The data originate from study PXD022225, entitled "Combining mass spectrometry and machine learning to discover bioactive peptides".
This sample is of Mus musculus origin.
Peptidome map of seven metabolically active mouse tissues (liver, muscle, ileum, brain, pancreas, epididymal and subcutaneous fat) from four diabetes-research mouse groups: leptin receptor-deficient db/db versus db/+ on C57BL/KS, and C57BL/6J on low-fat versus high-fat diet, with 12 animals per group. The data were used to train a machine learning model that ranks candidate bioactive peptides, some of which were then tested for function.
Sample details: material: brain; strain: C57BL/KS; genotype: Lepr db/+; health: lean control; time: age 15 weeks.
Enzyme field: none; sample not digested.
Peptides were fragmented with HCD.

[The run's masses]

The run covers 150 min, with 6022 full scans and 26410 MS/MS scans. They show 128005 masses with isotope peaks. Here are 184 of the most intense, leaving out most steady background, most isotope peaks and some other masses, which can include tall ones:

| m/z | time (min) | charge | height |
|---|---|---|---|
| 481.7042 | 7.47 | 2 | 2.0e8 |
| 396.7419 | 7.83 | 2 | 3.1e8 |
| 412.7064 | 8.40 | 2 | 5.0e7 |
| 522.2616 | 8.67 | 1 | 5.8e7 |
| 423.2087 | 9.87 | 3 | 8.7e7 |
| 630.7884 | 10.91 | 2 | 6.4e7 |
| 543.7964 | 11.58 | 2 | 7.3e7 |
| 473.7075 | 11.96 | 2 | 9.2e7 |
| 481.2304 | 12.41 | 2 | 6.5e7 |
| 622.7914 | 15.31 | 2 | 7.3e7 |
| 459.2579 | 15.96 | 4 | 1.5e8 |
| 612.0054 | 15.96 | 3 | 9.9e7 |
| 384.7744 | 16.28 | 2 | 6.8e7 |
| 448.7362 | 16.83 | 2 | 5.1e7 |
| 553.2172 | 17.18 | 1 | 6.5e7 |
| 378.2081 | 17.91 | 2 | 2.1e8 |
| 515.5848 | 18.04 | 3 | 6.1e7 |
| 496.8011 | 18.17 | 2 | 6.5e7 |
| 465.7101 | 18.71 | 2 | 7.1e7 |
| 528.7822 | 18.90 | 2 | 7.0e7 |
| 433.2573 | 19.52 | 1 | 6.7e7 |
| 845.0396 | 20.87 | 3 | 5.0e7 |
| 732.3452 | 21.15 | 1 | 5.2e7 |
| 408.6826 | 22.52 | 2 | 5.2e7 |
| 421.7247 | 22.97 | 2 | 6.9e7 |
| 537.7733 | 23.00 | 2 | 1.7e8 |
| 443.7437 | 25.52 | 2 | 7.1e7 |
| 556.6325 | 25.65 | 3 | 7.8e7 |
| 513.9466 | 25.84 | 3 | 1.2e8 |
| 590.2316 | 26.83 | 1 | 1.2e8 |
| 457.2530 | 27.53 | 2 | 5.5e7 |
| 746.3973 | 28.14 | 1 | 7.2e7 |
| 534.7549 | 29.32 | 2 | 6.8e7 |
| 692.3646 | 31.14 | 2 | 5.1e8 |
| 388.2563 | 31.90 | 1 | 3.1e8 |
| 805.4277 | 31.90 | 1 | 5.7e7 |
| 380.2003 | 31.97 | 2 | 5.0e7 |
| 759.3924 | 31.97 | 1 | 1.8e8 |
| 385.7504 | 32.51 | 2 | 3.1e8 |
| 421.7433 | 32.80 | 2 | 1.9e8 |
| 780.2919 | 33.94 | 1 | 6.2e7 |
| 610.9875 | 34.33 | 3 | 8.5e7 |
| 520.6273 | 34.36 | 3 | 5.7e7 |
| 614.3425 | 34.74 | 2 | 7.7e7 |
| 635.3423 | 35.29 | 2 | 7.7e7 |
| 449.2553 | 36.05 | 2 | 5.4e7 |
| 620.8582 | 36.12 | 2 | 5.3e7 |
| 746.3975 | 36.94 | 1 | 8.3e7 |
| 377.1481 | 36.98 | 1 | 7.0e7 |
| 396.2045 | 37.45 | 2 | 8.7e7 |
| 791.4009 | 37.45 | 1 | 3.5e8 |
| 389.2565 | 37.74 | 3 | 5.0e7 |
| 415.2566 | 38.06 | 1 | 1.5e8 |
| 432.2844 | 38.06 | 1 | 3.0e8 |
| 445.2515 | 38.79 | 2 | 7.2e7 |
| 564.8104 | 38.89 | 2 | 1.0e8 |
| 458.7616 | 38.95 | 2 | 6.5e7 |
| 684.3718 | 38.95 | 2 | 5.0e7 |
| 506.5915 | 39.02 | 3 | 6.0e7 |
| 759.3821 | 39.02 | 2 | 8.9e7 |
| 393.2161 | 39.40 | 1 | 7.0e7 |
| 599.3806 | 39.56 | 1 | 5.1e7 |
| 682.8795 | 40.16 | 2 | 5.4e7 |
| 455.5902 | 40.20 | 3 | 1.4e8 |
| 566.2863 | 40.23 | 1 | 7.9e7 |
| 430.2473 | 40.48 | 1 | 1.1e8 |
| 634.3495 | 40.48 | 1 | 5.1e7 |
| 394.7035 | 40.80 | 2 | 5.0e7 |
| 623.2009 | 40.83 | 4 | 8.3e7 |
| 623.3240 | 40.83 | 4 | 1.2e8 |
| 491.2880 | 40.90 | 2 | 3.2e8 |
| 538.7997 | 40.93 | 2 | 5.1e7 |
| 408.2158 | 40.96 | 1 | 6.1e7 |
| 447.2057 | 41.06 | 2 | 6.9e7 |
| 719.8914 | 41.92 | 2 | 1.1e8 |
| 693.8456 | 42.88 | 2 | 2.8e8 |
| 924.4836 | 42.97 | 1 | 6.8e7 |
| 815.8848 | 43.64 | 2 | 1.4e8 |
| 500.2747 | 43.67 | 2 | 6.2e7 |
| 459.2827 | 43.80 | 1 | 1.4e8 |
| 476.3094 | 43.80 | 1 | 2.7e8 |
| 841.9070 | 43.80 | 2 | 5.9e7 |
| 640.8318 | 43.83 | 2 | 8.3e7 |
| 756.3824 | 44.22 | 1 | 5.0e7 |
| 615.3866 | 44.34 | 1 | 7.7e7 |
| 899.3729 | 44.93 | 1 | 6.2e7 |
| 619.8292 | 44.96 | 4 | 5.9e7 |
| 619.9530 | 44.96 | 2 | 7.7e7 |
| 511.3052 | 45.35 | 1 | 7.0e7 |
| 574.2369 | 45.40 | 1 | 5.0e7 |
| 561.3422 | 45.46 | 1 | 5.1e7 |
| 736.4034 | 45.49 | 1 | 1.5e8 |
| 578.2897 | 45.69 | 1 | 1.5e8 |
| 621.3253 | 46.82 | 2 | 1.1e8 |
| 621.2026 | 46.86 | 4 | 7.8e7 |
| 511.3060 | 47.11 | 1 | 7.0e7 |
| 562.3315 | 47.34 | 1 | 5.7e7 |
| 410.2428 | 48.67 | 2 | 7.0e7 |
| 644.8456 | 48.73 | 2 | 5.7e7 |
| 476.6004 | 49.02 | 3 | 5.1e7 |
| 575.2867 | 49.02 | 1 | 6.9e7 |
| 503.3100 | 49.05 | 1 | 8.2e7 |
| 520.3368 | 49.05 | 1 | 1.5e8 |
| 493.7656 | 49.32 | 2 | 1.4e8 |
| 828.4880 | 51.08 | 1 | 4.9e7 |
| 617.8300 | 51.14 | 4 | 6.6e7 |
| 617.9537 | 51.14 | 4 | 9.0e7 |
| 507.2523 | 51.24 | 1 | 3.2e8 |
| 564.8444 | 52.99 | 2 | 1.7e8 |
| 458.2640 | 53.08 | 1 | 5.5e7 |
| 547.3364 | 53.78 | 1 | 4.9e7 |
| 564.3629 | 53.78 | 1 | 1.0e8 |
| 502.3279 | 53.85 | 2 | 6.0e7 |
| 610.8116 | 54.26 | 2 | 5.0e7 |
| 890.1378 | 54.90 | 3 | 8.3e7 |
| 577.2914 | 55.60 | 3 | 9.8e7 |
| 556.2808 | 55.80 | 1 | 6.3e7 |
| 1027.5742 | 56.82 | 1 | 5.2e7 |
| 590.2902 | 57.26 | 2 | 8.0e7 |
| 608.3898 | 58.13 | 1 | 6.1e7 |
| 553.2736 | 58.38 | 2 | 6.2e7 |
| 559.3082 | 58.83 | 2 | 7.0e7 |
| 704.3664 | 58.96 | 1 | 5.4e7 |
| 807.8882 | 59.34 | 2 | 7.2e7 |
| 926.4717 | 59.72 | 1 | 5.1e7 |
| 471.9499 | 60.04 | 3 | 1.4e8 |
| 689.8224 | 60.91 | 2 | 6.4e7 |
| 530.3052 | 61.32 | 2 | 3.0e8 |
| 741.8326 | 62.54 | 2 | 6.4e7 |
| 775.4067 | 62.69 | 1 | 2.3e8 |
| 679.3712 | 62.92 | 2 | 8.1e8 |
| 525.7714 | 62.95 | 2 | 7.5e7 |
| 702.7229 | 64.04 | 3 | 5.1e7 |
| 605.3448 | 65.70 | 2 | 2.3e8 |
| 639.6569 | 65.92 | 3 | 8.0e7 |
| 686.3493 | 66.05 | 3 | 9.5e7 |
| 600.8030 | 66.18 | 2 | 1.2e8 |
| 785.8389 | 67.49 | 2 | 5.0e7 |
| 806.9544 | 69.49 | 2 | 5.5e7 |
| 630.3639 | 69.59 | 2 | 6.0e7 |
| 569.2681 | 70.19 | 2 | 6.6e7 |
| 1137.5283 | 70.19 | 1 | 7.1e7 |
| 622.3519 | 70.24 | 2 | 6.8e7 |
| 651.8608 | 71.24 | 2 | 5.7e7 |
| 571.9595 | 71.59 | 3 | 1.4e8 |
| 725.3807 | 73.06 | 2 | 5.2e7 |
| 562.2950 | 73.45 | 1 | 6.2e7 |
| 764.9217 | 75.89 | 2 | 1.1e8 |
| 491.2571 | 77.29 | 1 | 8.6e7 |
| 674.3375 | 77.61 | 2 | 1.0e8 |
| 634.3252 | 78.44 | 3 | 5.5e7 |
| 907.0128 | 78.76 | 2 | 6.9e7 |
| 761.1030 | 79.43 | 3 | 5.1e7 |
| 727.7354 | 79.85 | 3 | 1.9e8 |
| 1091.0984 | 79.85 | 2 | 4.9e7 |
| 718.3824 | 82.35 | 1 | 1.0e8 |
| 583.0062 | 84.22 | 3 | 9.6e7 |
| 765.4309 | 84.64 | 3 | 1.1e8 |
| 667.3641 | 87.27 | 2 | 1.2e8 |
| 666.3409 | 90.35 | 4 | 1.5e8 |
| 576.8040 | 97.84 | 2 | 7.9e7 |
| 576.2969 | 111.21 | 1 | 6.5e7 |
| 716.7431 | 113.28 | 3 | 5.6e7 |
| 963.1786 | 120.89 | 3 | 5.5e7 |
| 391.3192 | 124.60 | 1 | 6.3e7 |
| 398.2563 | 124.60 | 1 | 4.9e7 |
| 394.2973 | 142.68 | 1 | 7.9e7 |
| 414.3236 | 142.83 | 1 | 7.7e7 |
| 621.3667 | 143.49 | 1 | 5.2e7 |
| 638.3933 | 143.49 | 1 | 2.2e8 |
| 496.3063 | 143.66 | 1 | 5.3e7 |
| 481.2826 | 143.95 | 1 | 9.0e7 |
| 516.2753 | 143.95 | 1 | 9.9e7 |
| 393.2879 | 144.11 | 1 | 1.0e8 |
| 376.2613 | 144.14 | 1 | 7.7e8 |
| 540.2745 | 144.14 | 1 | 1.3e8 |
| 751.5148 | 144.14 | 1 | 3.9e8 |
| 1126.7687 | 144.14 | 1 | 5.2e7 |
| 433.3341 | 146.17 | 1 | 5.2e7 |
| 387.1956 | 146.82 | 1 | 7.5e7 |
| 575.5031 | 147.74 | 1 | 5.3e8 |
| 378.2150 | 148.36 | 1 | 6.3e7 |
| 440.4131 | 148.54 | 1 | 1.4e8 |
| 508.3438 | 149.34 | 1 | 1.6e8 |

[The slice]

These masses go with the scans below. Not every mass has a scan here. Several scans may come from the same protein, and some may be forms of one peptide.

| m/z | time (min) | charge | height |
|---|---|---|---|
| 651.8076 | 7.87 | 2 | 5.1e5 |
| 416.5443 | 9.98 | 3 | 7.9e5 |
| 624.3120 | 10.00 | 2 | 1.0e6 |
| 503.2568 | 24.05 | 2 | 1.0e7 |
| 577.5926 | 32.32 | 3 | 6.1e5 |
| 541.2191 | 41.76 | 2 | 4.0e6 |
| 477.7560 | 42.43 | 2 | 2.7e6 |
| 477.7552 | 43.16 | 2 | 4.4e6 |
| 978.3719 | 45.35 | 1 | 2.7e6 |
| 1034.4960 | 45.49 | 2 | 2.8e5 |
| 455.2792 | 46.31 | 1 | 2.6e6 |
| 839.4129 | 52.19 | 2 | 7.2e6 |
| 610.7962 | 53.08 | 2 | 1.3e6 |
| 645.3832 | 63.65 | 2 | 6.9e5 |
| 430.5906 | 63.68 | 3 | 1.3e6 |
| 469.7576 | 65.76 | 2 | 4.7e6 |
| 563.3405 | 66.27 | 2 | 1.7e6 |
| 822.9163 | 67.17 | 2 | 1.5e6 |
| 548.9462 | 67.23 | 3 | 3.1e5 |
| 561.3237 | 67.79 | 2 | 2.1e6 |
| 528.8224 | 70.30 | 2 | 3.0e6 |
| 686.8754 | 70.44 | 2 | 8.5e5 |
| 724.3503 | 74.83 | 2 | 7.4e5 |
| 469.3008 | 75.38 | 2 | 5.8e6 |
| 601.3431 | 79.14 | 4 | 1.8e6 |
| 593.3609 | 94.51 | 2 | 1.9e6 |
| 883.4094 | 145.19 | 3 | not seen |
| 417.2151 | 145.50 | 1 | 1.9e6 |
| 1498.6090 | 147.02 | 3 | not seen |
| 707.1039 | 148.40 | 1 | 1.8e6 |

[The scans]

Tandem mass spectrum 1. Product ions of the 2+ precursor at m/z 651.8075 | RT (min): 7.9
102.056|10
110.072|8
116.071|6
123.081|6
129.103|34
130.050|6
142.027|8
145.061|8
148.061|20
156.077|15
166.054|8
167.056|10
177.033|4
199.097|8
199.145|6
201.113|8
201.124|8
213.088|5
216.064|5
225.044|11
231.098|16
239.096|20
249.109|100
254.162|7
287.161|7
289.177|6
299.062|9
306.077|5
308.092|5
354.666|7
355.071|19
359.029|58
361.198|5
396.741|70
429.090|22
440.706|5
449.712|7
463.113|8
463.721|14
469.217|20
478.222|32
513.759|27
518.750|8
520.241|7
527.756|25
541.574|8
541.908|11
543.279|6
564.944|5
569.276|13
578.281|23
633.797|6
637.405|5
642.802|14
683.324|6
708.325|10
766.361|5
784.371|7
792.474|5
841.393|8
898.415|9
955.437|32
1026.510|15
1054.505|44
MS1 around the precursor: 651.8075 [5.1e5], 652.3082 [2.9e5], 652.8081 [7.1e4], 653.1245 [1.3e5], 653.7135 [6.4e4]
Best hit: PRGGGSGGGTGGGVTE [99%]
Ion assignments:
immonium E: 102.06
y1-H2O: 130.05
GS internal: 145.06
y1: 148.06
VT internal: 201.12
y2-H2O: 231.10
y2: 249.11
b2: 254.16
b12-H2O++: 440.71
b12++: 449.71
b13-H2O++: 469.22
b13++: 478.22
b14-H2O++: 518.75
b14++: 527.76
b7: 569.28
b15++: 578.28
p-H2O++: 642.80
b9: 683.32
b10-H2O: 766.36
b10: 784.37
b11: 841.39
b12: 898.42
b13: 955.44
a14: 1026.51
b14: 1054.51

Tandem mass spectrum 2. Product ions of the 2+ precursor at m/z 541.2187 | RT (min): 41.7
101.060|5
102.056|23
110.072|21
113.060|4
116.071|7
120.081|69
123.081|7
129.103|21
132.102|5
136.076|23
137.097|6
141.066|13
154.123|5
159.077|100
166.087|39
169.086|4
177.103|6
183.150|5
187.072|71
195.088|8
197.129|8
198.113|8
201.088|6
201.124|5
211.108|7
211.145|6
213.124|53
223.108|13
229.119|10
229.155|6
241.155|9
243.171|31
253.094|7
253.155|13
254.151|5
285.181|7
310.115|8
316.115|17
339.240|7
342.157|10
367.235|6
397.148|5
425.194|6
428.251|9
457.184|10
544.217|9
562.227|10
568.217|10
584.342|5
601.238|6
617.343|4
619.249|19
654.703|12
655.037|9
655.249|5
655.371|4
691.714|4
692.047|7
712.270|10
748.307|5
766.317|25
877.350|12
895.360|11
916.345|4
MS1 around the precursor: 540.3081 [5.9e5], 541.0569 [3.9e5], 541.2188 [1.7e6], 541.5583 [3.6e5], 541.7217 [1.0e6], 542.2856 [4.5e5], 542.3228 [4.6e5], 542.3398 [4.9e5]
Best hit: DAEFGHDSGF [99%]
Ion assignments:
immonium E: 102.06
immonium H: 110.07
immonium F: 120.08
a2: 159.08
y1: 166.09
b2: 187.07
GH internal: 195.09
AE internal: 201.09
y2: 223.11
HD internal: 253.09
GHD internal: 310.12
b3: 316.12
FGH internal: 342.16
GHDS internal: 397.15
FGHD internal: 457.18
y5-H2O: 544.22
y5: 562.23
y6-H2O: 601.24
y6: 619.25
y7-H2O: 748.31
y7: 766.32
y8-H2O: 877.35
y8: 895.36
b9: 916.35

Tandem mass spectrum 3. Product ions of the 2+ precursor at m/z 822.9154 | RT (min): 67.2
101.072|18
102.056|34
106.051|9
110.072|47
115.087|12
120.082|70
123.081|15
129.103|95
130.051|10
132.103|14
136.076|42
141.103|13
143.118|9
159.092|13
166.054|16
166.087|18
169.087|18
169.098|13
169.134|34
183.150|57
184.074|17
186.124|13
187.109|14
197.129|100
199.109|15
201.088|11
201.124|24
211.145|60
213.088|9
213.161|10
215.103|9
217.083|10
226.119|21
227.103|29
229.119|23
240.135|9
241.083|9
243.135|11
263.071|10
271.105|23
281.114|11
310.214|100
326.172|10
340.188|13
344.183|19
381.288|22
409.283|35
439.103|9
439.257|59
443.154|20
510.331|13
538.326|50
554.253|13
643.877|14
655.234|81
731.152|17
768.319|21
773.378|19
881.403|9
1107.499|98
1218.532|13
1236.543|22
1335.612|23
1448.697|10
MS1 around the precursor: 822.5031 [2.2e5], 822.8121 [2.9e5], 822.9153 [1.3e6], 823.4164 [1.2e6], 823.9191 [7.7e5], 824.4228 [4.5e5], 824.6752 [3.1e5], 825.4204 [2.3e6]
Best hit: VPIVEPEILPDGDHD [99%]
Ion assignments:
immonium E: 102.06
immonium H: 110.07
a2: 169.13
PI-CO internal: 183.15
b2: 197.13
EP-CO internal: 199.11
VE-CO internal: 201.12
PI internal: 211.15
PD internal: 213.09
IV internal: 213.16
EP internal: 227.10
VE internal: 229.12
EI internal: 243.14
y2: 271.11
b3: 310.21
VEP internal: 326.17
PEI internal: 340.19
a4: 381.29
b4: 409.28
PIVE internal: 439.26
y4: 443.15
a5: 510.33
b5: 538.33
y10++: 554.25
y6: 655.23
y7: 768.32
y14++: 773.38
y8: 881.40
y10: 1107.50
y11-H2O: 1218.53
y11: 1236.54
y12: 1335.61
y13: 1448.70

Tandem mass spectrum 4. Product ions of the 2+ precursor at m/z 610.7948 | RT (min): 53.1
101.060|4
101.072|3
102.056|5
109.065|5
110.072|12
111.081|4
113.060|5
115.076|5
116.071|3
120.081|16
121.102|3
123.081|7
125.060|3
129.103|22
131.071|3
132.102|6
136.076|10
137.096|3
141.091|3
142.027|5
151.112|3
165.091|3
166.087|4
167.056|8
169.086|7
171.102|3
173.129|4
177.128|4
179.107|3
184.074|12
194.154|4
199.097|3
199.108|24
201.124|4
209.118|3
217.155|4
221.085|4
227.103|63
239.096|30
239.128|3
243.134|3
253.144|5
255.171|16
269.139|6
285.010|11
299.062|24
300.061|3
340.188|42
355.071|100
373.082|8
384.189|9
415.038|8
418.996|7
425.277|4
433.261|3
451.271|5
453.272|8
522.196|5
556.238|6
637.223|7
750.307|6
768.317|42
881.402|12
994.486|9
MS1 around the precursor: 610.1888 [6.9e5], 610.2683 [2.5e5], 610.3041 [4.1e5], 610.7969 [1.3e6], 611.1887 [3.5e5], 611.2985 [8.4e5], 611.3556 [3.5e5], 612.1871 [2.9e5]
Best hit: PEILPDGDHDL [95%]
Ion assignments:
immonium E: 102.06
immonium H: 110.07
y1: 132.10
a2: 199.11
b2: 227.10
b3: 340.19
y3: 384.19
a4: 425.28
b4: 453.27
PDGDH internal: 522.20
y5: 556.24
PDGDHD internal: 637.22
y7-H2O: 750.31
y7: 768.32
y8: 881.40
y9: 994.49

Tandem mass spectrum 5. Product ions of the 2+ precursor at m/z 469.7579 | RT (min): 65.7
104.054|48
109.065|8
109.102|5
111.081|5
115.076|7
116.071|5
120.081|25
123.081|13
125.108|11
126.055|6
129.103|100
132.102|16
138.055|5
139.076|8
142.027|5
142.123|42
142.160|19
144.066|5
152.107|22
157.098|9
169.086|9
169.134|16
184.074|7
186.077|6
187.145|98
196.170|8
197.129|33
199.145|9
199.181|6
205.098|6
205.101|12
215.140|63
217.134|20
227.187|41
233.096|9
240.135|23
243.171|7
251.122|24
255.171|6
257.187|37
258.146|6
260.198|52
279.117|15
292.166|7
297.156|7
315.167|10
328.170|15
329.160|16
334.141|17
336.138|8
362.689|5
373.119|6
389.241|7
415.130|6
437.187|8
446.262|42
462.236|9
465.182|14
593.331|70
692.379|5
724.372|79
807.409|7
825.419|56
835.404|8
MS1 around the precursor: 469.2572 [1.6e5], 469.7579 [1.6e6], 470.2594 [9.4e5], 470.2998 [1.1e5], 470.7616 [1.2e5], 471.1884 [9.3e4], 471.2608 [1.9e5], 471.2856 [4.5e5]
Best hit: LTMFGEKL [99%]
Ion assignments:
immonium M: 104.05
immonium F: 120.08
y1: 132.10
a2: 187.15
b2-H2O: 197.13
FG internal: 205.10
TM-CO internal: 205.10
b2: 215.14
TM internal: 233.10
EK-H2O internal: 240.14
y2-NH3: 243.17
MF-CO internal: 251.12
EK internal: 258.15
y2: 260.20
MF internal: 279.12
GEK-H2O internal: 297.16
GEK internal: 315.17
b3-H2O: 328.17
FGE internal: 334.14
MFG internal: 336.14
y6++: 362.69
y3: 389.24
TMFG internal: 437.19
y4: 446.26
FGEK internal: 462.24
MFGE internal: 465.18
y5: 593.33
y6: 724.37
b7: 807.41
y7: 825.42

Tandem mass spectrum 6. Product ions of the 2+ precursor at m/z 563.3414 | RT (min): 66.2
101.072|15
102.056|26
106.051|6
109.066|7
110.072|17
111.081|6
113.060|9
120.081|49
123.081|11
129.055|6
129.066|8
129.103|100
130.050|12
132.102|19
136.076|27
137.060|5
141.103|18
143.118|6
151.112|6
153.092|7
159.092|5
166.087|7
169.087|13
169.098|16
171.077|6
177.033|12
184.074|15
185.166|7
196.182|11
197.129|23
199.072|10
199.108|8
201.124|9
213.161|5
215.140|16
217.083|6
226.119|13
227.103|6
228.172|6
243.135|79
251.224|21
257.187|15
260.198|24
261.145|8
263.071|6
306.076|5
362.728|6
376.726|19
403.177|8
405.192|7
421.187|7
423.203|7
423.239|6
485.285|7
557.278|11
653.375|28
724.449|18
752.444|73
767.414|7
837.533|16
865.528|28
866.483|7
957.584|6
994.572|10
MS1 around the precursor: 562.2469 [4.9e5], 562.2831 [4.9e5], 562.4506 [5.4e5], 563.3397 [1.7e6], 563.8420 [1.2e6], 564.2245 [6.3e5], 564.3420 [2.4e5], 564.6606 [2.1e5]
Best hit: PAGLM(+15.99)APLVKL [90%]
Ion assignments:
y1: 132.10
a2: 141.10
b2: 169.10
b3: 226.12
y2: 260.20
b6: 557.28
b8: 767.41
b9: 866.48
y9: 957.58
b10: 994.57
Probably mixed in: QRSIPAVLEI/2 at m/z 563.33, with y2 261.15, b4 485.29, b6 653.38, b7 752.44, b8 865.53

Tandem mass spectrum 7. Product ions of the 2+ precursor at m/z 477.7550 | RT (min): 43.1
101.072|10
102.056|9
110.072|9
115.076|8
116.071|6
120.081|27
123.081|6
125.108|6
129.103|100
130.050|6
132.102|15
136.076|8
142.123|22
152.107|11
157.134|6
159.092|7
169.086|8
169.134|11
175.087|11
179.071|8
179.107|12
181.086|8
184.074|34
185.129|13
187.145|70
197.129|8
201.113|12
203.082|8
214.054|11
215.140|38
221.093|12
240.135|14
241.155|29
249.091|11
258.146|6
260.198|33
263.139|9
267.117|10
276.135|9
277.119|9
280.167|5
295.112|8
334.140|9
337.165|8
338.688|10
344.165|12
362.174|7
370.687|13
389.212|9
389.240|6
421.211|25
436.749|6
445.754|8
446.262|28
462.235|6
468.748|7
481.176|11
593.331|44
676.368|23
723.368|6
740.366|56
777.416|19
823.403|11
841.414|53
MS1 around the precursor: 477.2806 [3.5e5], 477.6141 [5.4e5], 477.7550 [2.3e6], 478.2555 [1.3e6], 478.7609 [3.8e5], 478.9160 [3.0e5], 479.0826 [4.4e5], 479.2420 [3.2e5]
Relative to scan 5, the neutral mass is about 15.99 Da heavier. Recurring here: that scan's b2, y1, y2, y3, y4 and y5. Shifted by that mass, divided by the ion's charge: that scan's b7 to 823.40, y6 to 740.37, y6++ to 370.69, y7 to 841.41.
Best hit: LTM(+15.99)FGEKL [99%]
Ion assignments:
immonium E: 102.06
immonium F: 120.08
y1: 132.10
a2: 187.15
b2-H2O: 197.13
b2: 215.14
EK-H2O internal: 240.14
TM(+15.99) internal: 249.09
EK internal: 258.15
y2: 260.20
M(+15.99)F-CO internal: 267.12
M(+15.99)F internal: 295.11
FGE internal: 334.14
y6-CH4SO++: 338.69
b3-H2O: 344.17
b3: 362.17
y6++: 370.69
y7-CH4SO++: 389.21
y3: 389.24
y7++: 421.21
p-CH4SO++: 445.75
y4: 446.26
FGEK internal: 462.24
p-H2O++: 468.75
M(+15.99)FGE internal: 481.18
y5: 593.33
y6-CH4SO: 676.37
y6: 740.37
y7-CH4SO: 777.42
b7: 823.40
y7: 841.41

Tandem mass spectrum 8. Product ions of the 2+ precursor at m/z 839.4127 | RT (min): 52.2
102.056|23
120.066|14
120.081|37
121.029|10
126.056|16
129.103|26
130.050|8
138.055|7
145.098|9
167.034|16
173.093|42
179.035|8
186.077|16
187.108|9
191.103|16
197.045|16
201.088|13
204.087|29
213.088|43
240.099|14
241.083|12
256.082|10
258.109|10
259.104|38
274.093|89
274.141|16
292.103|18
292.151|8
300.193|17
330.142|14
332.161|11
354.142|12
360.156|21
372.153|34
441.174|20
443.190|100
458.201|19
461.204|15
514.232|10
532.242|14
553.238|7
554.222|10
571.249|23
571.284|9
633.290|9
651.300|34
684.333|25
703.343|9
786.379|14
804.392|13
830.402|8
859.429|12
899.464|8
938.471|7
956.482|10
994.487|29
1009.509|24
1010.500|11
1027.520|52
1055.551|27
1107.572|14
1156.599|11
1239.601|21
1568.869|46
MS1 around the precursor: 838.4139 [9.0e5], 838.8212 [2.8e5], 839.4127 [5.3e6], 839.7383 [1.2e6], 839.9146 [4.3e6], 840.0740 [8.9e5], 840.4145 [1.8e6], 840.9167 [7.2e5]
Best hit: (+42.01)-ASGNAQIGKSAPDFTAT [99%]
Ion assignments:
y1-H2O: 102.06
y1: 120.07
immonium F: 120.08
a2: 173.09
y2: 191.10
b2: 201.09
PD internal: 213.09
b3-H2O: 240.10
b3: 258.11
SGN internal: 259.10
y3-H2O: 274.14
y3: 292.15
SGNA internal: 330.14
b4-H2O: 354.14
PDF internal: 360.16
b4: 372.15
b5: 443.19
PDFT internal: 461.20
PDFTA internal: 532.24
b6-H2O: 553.24
b6-NH3: 554.22
b6: 571.25
y6-H2O: 633.29
y6: 651.30
b7: 684.33
p-H2O++: 830.40
b10-H2O: 938.47
b10: 956.48
y10: 994.49
b11-H2O: 1009.51
b11-NH3: 1010.50
b11: 1027.52
y11: 1107.57
b13: 1239.60

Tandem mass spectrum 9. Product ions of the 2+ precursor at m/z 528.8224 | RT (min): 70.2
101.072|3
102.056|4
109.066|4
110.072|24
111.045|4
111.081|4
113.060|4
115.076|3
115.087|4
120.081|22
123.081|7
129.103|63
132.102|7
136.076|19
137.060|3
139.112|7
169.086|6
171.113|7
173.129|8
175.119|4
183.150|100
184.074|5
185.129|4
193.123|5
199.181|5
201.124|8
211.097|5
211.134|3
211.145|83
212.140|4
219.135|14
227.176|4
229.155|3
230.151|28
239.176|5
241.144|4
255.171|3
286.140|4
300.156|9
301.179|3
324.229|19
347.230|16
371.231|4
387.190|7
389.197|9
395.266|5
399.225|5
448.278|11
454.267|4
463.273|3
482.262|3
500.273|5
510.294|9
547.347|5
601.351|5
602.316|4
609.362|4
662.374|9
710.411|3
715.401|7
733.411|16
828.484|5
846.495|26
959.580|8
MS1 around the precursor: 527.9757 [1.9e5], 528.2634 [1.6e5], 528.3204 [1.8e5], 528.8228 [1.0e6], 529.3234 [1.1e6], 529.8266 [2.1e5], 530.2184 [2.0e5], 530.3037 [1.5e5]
Best hit: PLLADVTKSL [99%]
Ion assignments:
y1: 132.10
a2: 183.15
LA internal: 185.13
LL-CO internal: 199.18
y2-H2O: 201.12
b2: 211.15
TK-H2O internal: 212.14
y2: 219.14
LL internal: 227.18
TK internal: 230.15
ADV internal: 286.14
LAD internal: 300.16
b3: 324.23
y3: 347.23
ADVT internal: 387.19
b4: 395.27
LADV internal: 399.23
y4: 448.28
b9-H2O++: 454.27
b9++: 463.27
b5: 510.29
y5: 547.35
b6: 609.36
y6: 662.37
b7: 710.41
y7-H2O: 715.40
y7: 733.41
y8-H2O: 828.48
y8: 846.50
y9: 959.58

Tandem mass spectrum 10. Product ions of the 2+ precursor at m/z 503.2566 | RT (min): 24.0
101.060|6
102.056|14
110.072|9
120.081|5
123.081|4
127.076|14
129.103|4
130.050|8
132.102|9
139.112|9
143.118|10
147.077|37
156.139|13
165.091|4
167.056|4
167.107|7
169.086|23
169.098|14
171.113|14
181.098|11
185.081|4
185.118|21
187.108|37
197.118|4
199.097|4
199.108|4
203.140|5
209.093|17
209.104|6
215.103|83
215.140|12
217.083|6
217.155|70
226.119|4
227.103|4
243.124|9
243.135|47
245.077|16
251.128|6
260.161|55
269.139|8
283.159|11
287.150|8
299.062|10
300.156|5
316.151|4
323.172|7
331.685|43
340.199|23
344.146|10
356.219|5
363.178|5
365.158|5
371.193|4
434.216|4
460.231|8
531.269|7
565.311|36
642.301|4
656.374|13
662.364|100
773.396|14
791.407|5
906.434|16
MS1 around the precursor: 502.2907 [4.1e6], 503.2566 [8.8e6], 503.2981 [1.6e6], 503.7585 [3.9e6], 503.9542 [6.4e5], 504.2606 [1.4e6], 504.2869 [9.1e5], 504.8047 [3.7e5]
Best hit: no peptide assigned

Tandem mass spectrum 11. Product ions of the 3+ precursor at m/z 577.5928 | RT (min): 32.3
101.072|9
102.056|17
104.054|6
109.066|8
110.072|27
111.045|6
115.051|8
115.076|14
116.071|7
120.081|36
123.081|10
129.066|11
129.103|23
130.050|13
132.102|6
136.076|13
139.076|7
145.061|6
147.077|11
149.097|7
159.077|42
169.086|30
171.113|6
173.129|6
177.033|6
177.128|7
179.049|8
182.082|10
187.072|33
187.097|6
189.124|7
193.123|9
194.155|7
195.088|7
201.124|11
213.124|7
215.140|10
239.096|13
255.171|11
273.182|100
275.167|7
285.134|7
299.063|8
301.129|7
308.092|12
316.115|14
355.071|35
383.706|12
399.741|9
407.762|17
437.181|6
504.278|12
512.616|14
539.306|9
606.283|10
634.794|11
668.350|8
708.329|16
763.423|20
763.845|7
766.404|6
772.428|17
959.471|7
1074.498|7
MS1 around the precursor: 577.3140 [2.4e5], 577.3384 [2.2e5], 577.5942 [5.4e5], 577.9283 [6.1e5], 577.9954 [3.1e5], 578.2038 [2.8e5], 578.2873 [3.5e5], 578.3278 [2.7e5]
Best hit: DAEFGHDSGFEVRHQ [99%]
Ion assignments:
immonium Q: 101.07
immonium E: 102.06
immonium H: 110.07
immonium F: 120.08
y1-H2O: 129.07
y1-NH3: 130.05
y1: 147.08
a2: 159.08
b2: 187.07
b3: 316.12
y4: 539.31
y10++: 606.28
y11++: 634.79
y5: 668.35
y12++: 708.33
y13-H2O++: 763.85
y8: 959.47
y9: 1074.50

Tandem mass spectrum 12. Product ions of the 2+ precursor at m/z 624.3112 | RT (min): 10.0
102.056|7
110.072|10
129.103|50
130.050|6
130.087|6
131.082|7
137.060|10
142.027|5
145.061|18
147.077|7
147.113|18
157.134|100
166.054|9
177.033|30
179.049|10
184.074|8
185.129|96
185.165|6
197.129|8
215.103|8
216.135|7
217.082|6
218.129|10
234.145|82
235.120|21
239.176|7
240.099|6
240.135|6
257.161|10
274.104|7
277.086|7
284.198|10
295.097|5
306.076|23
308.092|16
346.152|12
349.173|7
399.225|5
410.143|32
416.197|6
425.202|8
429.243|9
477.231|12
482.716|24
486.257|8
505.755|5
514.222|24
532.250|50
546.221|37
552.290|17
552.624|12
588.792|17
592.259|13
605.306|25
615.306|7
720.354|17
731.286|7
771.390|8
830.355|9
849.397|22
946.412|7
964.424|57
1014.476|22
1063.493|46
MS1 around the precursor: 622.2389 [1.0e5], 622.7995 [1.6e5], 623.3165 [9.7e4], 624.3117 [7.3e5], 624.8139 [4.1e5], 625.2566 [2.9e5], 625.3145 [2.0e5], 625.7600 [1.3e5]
Best hit: ALVDEKDQDSK [99%]
Ion assignments:
immonium E: 102.06
y1-H2O: 129.10
y1-NH3: 130.09
y1: 147.11
a2: 157.13
b2: 185.13
VD internal: 215.10
y2-H2O: 216.14
y2: 234.15
b3: 284.20
y3: 349.17
b4: 399.23
y7-H2O++: 416.20
y7++: 425.20
y4: 477.23
y8++: 482.72
y9++: 532.25
y10++: 588.79
y5: 592.26
p-H2O++: 615.31
y6: 720.35
b7: 771.39
y7: 849.40
y8-H2O: 946.41
y8: 964.42
b9: 1014.48
y9: 1063.49

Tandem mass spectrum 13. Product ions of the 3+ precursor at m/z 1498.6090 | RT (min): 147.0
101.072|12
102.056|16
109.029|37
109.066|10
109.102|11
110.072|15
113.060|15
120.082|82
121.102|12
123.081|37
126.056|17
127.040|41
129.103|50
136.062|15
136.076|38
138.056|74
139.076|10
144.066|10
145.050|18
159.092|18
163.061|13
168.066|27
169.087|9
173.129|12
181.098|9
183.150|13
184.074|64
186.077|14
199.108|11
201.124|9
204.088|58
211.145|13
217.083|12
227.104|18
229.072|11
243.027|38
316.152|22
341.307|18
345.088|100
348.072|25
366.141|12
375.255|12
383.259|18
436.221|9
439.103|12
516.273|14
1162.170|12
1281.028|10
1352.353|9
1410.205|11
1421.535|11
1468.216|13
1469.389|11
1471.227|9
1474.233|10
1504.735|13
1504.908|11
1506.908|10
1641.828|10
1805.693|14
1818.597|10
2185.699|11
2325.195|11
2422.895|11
Best hit: no peptide assigned

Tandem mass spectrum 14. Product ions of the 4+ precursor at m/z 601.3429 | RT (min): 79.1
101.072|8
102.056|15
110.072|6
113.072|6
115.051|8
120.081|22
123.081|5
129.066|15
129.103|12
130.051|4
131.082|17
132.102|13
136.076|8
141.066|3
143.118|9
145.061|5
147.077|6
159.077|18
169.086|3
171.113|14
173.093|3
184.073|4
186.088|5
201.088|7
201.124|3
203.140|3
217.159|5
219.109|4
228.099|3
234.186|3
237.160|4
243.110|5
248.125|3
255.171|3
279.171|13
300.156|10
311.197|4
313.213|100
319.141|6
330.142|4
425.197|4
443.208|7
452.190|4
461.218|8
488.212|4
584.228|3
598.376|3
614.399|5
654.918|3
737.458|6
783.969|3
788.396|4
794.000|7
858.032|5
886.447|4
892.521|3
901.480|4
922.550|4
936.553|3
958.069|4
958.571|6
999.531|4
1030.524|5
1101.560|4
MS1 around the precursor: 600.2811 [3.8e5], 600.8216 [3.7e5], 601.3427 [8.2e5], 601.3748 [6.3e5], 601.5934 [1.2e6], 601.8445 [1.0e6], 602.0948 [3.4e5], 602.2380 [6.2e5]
Best hit: ASSGGQAEQLDALVKKDKVVVFL [90%]
Ion assignments:
immonium Q: 101.07
immonium E: 102.06
immonium F: 120.08
a2: 131.08
y1: 132.10
b2-H2O: 141.07
b2: 159.08
b3-H2O: 228.10
GGQ internal: 243.11
y2: 279.17
LDA internal: 300.16
SGGQ internal: 330.14
b6: 488.21
y13++: 737.46
y14++: 794.00
y15++: 858.03
y16++: 922.55
y17++: 958.07
y17++ M+1: 958.57

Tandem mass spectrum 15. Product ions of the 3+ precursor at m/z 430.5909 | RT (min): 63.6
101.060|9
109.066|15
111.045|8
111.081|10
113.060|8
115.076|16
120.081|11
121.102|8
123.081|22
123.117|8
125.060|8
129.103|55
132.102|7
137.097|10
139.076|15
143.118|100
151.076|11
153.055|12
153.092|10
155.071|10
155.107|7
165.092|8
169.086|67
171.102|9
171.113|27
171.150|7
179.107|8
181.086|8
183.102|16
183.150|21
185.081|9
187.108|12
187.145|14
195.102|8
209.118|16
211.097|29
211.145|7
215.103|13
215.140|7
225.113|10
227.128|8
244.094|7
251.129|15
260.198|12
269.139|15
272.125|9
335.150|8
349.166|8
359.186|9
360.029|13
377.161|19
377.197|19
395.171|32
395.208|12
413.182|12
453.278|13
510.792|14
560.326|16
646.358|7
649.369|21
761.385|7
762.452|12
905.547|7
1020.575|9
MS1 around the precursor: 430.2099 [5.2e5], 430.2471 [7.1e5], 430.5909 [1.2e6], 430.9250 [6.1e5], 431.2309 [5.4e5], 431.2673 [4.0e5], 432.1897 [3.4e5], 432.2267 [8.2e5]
Best hit: AVVDGAFKEIKL [99%]
Ion assignments:
immonium F: 120.08
y1: 132.10
a2: 143.12
b2: 171.11
y3++: 187.15
DGA internal: 244.09
y2: 260.20
VDG internal: 272.13
y8++: 453.28
y9++: 510.79
y10++: 560.33
y8: 905.55
y9: 1020.58

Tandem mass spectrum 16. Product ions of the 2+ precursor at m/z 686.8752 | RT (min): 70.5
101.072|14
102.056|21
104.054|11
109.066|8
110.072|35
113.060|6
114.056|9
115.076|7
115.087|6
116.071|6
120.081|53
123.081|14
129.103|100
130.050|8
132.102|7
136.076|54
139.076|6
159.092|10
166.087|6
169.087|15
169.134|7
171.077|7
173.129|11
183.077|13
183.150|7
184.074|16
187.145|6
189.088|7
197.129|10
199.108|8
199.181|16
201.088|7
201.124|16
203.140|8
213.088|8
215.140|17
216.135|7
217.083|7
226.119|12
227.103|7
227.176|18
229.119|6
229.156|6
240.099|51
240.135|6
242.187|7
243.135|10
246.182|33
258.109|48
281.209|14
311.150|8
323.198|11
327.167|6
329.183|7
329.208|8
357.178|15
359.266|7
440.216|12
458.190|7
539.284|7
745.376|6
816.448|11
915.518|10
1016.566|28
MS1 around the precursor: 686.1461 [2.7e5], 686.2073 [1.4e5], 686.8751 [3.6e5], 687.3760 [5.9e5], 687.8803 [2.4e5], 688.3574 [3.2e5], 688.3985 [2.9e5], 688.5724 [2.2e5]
Best hit: (+42.01)-ASGVTVNDEVIKV [99%]
Ion assignments:
immonium E: 102.06
b1: 114.06
b2-H2O: 183.08
b2: 201.09
y2-NH3: 229.16
b3-H2O: 240.10
y2: 246.18
b3: 258.11
a4: 329.18
b4: 357.18
y3: 359.27
b5-H2O: 440.22
VNDE internal: 458.19
b6-H2O: 539.28
y7: 816.45
y8: 915.52
y9: 1016.57

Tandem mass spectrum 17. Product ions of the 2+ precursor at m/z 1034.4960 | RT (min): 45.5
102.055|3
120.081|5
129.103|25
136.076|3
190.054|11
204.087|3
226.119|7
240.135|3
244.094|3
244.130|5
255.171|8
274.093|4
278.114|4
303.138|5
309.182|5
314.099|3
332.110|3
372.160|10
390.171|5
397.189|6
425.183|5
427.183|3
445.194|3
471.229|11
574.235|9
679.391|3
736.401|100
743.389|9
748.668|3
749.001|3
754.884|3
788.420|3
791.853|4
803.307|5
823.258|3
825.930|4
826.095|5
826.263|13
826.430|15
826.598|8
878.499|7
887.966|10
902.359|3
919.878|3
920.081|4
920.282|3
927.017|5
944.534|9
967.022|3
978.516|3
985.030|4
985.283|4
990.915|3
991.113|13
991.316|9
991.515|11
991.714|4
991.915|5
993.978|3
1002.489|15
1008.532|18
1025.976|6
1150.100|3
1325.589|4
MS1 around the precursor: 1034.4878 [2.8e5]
Best hit: (+42.01)-SDSLDNEEKPPAPPLRM(+15.99)N [90%]
Ion assignments:
a1: 102.06
b3-H2O: 314.10
b3: 332.11
b4-H2O: 427.18
b4: 445.19
y6-CH4SO: 679.39
y6: 743.39
y13++: 754.88
b7: 803.31
y9-CH4SO: 944.53
y9-NH3: 991.52
p-CH4SO++: 1002.49
y9: 1008.53
p-NH3++: 1025.98
b12: 1325.59

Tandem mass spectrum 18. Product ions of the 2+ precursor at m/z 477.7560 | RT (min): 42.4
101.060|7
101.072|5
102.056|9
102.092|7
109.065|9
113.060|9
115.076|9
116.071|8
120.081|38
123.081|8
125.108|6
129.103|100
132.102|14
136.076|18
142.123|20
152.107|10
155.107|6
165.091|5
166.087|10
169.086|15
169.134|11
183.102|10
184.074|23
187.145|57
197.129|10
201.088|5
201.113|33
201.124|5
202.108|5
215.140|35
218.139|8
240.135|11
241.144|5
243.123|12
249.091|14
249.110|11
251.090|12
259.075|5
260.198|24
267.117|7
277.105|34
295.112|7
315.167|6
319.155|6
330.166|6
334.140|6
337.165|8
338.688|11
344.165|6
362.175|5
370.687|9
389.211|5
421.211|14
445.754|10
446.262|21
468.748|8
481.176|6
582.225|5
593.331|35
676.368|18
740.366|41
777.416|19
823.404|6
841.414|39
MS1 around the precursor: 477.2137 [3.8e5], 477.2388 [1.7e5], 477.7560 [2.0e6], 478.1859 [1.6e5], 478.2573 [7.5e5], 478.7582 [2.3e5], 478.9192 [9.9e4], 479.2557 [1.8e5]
The same precursor as scan 7. Shared peaks include scan 7's y1, y2, y4, y5, y6, y6++, y7 and y7++.
Best hit: LTM(+15.99)FGEKL [99%]
Ion assignments:
immonium E: 102.06
immonium F: 120.08
y1: 132.10
a2: 187.15
b2-H2O: 197.13
b2: 215.14
y2: 260.20
GEK internal: 315.17
FGE internal: 334.14
y6-CH4SO++: 338.69
b3-H2O: 344.17
b3: 362.18
y6++: 370.69
y7-CH4SO++: 389.21
y7++: 421.21
p-CH4SO++: 445.75
y4: 446.26
p-H2O++: 468.75
M(+15.99)FGE internal: 481.18
y5: 593.33
y6-CH4SO: 676.37
y6: 740.37
y7-CH4SO: 777.42
b7: 823.40
y7: 841.41

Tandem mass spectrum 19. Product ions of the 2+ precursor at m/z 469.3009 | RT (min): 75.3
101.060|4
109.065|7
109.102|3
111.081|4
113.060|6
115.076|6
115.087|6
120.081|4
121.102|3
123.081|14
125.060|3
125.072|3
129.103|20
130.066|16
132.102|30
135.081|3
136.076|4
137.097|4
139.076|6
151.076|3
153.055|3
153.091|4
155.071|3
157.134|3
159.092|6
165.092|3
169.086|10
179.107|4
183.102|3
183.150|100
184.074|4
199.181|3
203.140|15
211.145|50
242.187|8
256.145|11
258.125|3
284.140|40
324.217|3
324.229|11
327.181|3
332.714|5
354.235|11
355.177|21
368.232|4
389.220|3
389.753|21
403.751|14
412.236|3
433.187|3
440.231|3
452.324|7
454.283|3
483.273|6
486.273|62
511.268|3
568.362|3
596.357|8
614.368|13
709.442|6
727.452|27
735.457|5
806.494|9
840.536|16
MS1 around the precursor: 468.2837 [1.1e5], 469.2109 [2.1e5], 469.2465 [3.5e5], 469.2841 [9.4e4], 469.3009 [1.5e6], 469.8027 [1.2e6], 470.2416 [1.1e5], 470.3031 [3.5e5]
Best hit: PLLKPWAL [99%]
Ion assignments:
y1: 132.10
immonium W: 159.09
a2: 183.15
y2: 203.14
b2: 211.15
LK internal: 242.19
PW-CO internal: 256.15
WA internal: 258.13
PW internal: 284.14
b3: 324.23
PWA internal: 355.18
b6++: 368.23
y3: 389.22
b7++: 403.75
KPW internal: 412.24
b4: 452.32
KPWA internal: 483.27
y4: 486.27
y5: 614.37
y6: 727.45
b6: 735.46
b7: 806.49
y7: 840.54

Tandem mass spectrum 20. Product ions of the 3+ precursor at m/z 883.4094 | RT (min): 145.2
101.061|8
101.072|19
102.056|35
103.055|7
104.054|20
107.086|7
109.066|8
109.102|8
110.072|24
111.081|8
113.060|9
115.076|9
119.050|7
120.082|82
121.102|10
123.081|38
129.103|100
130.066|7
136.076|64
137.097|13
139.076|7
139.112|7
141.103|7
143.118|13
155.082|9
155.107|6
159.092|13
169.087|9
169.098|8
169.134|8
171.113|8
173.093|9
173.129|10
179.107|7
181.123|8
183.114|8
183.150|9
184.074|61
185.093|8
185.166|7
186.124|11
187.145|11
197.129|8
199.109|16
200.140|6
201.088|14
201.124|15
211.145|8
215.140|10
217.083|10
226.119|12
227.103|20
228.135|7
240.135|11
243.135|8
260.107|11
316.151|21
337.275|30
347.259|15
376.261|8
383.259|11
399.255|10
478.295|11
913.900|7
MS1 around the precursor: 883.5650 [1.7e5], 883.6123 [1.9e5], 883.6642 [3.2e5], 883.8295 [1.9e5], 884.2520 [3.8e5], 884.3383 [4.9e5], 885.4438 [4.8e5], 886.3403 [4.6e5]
Best hit: no confident match

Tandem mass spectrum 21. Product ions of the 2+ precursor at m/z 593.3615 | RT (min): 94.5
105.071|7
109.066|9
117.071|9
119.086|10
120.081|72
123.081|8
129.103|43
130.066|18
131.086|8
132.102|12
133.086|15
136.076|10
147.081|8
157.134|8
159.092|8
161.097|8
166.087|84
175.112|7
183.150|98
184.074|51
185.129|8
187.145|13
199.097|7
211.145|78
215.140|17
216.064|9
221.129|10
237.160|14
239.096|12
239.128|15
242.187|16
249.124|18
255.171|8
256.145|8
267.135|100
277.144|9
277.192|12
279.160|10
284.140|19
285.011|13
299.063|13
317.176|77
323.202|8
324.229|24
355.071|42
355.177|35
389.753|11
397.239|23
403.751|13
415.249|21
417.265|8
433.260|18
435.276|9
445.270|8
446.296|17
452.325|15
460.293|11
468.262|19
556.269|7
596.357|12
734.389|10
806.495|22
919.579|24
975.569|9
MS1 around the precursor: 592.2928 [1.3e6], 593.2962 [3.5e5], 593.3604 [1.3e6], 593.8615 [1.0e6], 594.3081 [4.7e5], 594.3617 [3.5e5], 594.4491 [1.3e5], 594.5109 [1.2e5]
Compared with scan 19, this peptide measures about 248.12 Da heavier. The peaks in common include scan 19's b2, b3, b4, b7 and b7++. Moved by the same mass: scan 19's y4 to 734.39 (y6 here), y6 to 975.57 (y8 here).
Best hit: PLLKPWALTF [99%]
Ion assignments:
immonium F: 120.08
AL-CO internal: 157.13
immonium W: 159.09
y1: 166.09
a2: 183.15
AL internal: 185.13
LT-CO internal: 187.15
b2: 211.15
LT internal: 215.14
LK internal: 242.19
y2-H2O: 249.12
PW-CO internal: 256.15
y2: 267.14
PW internal: 284.14
b3: 324.23
PWA internal: 355.18
b7++: 403.75
b4: 452.33
b8++: 460.29
PWAL internal: 468.26
y6: 734.39
b7: 806.50
b8: 919.58
y8: 975.57

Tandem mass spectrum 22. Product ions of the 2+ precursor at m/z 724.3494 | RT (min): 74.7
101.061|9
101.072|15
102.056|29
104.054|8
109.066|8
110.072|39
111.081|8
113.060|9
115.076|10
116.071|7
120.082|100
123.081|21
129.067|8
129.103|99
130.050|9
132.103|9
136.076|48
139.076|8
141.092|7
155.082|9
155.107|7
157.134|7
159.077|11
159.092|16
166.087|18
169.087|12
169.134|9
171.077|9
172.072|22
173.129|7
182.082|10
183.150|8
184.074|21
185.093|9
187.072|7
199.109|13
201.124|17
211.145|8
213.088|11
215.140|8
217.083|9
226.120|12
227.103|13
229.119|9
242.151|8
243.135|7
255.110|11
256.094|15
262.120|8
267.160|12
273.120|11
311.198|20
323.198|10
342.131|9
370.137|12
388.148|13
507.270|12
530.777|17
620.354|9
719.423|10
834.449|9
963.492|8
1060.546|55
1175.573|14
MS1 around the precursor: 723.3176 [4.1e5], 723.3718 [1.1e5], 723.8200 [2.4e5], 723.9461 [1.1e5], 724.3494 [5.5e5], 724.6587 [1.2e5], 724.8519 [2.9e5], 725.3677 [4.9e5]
Best hit: NGTDPEDVIRNAF [99%]
Ion assignments:
immonium E: 102.06
immonium F: 120.08
y1: 166.09
b2: 172.07
b3-H2O: 255.11
b3-NH3: 256.09
b3: 273.12
DPE internal: 342.13
b4-H2O: 370.14
b4: 388.15
y4: 507.27
y9++: 530.78
y5: 620.35
y6: 719.42
y7: 834.45
y8: 963.49
y9: 1060.55
y10: 1175.57

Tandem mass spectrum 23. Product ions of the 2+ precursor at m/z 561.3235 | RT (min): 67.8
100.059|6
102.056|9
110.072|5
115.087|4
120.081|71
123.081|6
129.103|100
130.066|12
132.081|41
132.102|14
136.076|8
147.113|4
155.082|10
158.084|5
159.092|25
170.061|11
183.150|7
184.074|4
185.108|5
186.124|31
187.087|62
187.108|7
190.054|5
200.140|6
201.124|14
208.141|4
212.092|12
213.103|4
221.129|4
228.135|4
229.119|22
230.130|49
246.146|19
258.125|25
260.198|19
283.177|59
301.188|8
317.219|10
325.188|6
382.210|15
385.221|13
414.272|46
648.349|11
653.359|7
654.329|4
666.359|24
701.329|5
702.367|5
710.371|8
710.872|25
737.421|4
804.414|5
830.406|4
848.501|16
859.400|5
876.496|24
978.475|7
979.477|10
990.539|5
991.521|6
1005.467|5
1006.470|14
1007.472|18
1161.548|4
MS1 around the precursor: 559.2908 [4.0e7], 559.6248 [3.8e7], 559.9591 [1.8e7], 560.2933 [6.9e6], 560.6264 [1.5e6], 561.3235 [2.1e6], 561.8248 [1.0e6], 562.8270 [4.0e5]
Best hit: DLRPPSPINL [99%]
Ion assignments:
y1: 132.10
a2: 201.12
y2-H2O: 228.14
b2: 229.12
y2: 246.15
b7++: 382.21
b3: 385.22
b6-H2O: 648.35
b6: 666.36
y7: 737.42
a8: 848.50
b8: 876.50
b9: 990.54

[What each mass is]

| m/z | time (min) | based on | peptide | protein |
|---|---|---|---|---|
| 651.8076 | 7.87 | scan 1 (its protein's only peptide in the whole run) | PRGGGSGGGTGGGVTE | Junb (rests on one peptide) |
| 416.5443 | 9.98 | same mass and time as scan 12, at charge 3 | ALVDEKDQDSK | Glrx5 |
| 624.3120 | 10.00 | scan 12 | ALVDEKDQDSK | Glrx5 |
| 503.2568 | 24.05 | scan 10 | unlabelled | - |
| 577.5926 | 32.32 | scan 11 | DAEFGHDSGFEVRHQ | App |
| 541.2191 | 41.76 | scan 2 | DAEFGHDSGF | App |
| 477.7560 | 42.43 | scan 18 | LTM(+15.99)FGEKL | Myl12b (or a close relative) |
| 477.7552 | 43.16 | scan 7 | LTM(+15.99)FGEKL | Myl12b (or a close relative) |
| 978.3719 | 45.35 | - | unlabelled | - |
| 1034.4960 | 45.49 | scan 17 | (+42.01)-SDSLDNEEKPPAPPLRM(+15.99)N | Pak3 |
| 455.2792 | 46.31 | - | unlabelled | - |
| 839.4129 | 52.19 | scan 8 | (+42.01)-ASGNAQIGKSAPDFTAT | Prdx2 |
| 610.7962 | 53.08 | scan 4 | PEILPDGDHDL | Aldoa (or a close relative) |
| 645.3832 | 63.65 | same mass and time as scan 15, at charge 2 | AVVDGAFKEIKL | Prdx2 |
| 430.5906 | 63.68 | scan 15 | AVVDGAFKEIKL | Prdx2 |
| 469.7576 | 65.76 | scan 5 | LTMFGEKL | Myl12b (or a close relative) |
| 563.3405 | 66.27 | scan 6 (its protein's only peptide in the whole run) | PAGLM(+15.99)APLVKL | Cherp (rests on one peptide) |
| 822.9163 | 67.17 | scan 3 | VPIVEPEILPDGDHD | Aldoa (or a close relative) |
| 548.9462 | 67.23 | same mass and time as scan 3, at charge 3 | VPIVEPEILPDGDHD | Aldoa (or a close relative) |
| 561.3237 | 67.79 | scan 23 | DLRPPSPINL | Prrt3 |
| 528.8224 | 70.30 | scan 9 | PLLADVTKSL | Prdx2 |
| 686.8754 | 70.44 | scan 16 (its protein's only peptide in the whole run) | (+42.01)-ASGVTVNDEVIKV | Cfl2 (rests on one peptide) |
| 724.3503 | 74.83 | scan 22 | NGTDPEDVIRNAF | Myl12b (or a close relative) |
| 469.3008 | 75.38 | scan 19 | PLLKPWAL | Aldoa |
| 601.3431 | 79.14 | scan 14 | ASSGGQAEQLDALVKKDKVVVFL | Glrx5 |
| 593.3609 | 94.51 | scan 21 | PLLKPWALTF | Aldoa |
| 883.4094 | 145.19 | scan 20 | unlabelled | - |
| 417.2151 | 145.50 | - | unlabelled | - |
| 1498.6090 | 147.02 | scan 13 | unlabelled | - |
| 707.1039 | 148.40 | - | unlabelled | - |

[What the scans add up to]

- Scans 2 and 11: 2 peptides of Amyloid-beta precursor protein (App, P12023). These scans cover residues 672-686 of its 770 residues.
- Scans 3, 4, 19 and 21: 4 peptides of Fructose-bisphosphate aldolase A (Aldoa, P05064). These scans cover residues 184-199 and 291-300 of its 364 residues. 2 of the peptides could also come from a close relative.
- Scans 5, 7, 18 and 22: 2 peptides of Myosin regulatory light chain 12B (Myl12b, Q3THE2). These scans cover residues 87-107 of its 172 residues. Each could also come from a close relative.
- Scans 8, 9 and 15: 3 peptides of Peroxiredoxin-2 (Prdx2, Q61171). These scans cover residues 2-30 and 102-111 of its 198 residues.
- Scans 12 and 14: 2 peptides of Glutaredoxin-related protein 5, mitochondrial (Glrx5, Q80Y14). These scans cover residues 32-54 and 142-152 of its 152 residues.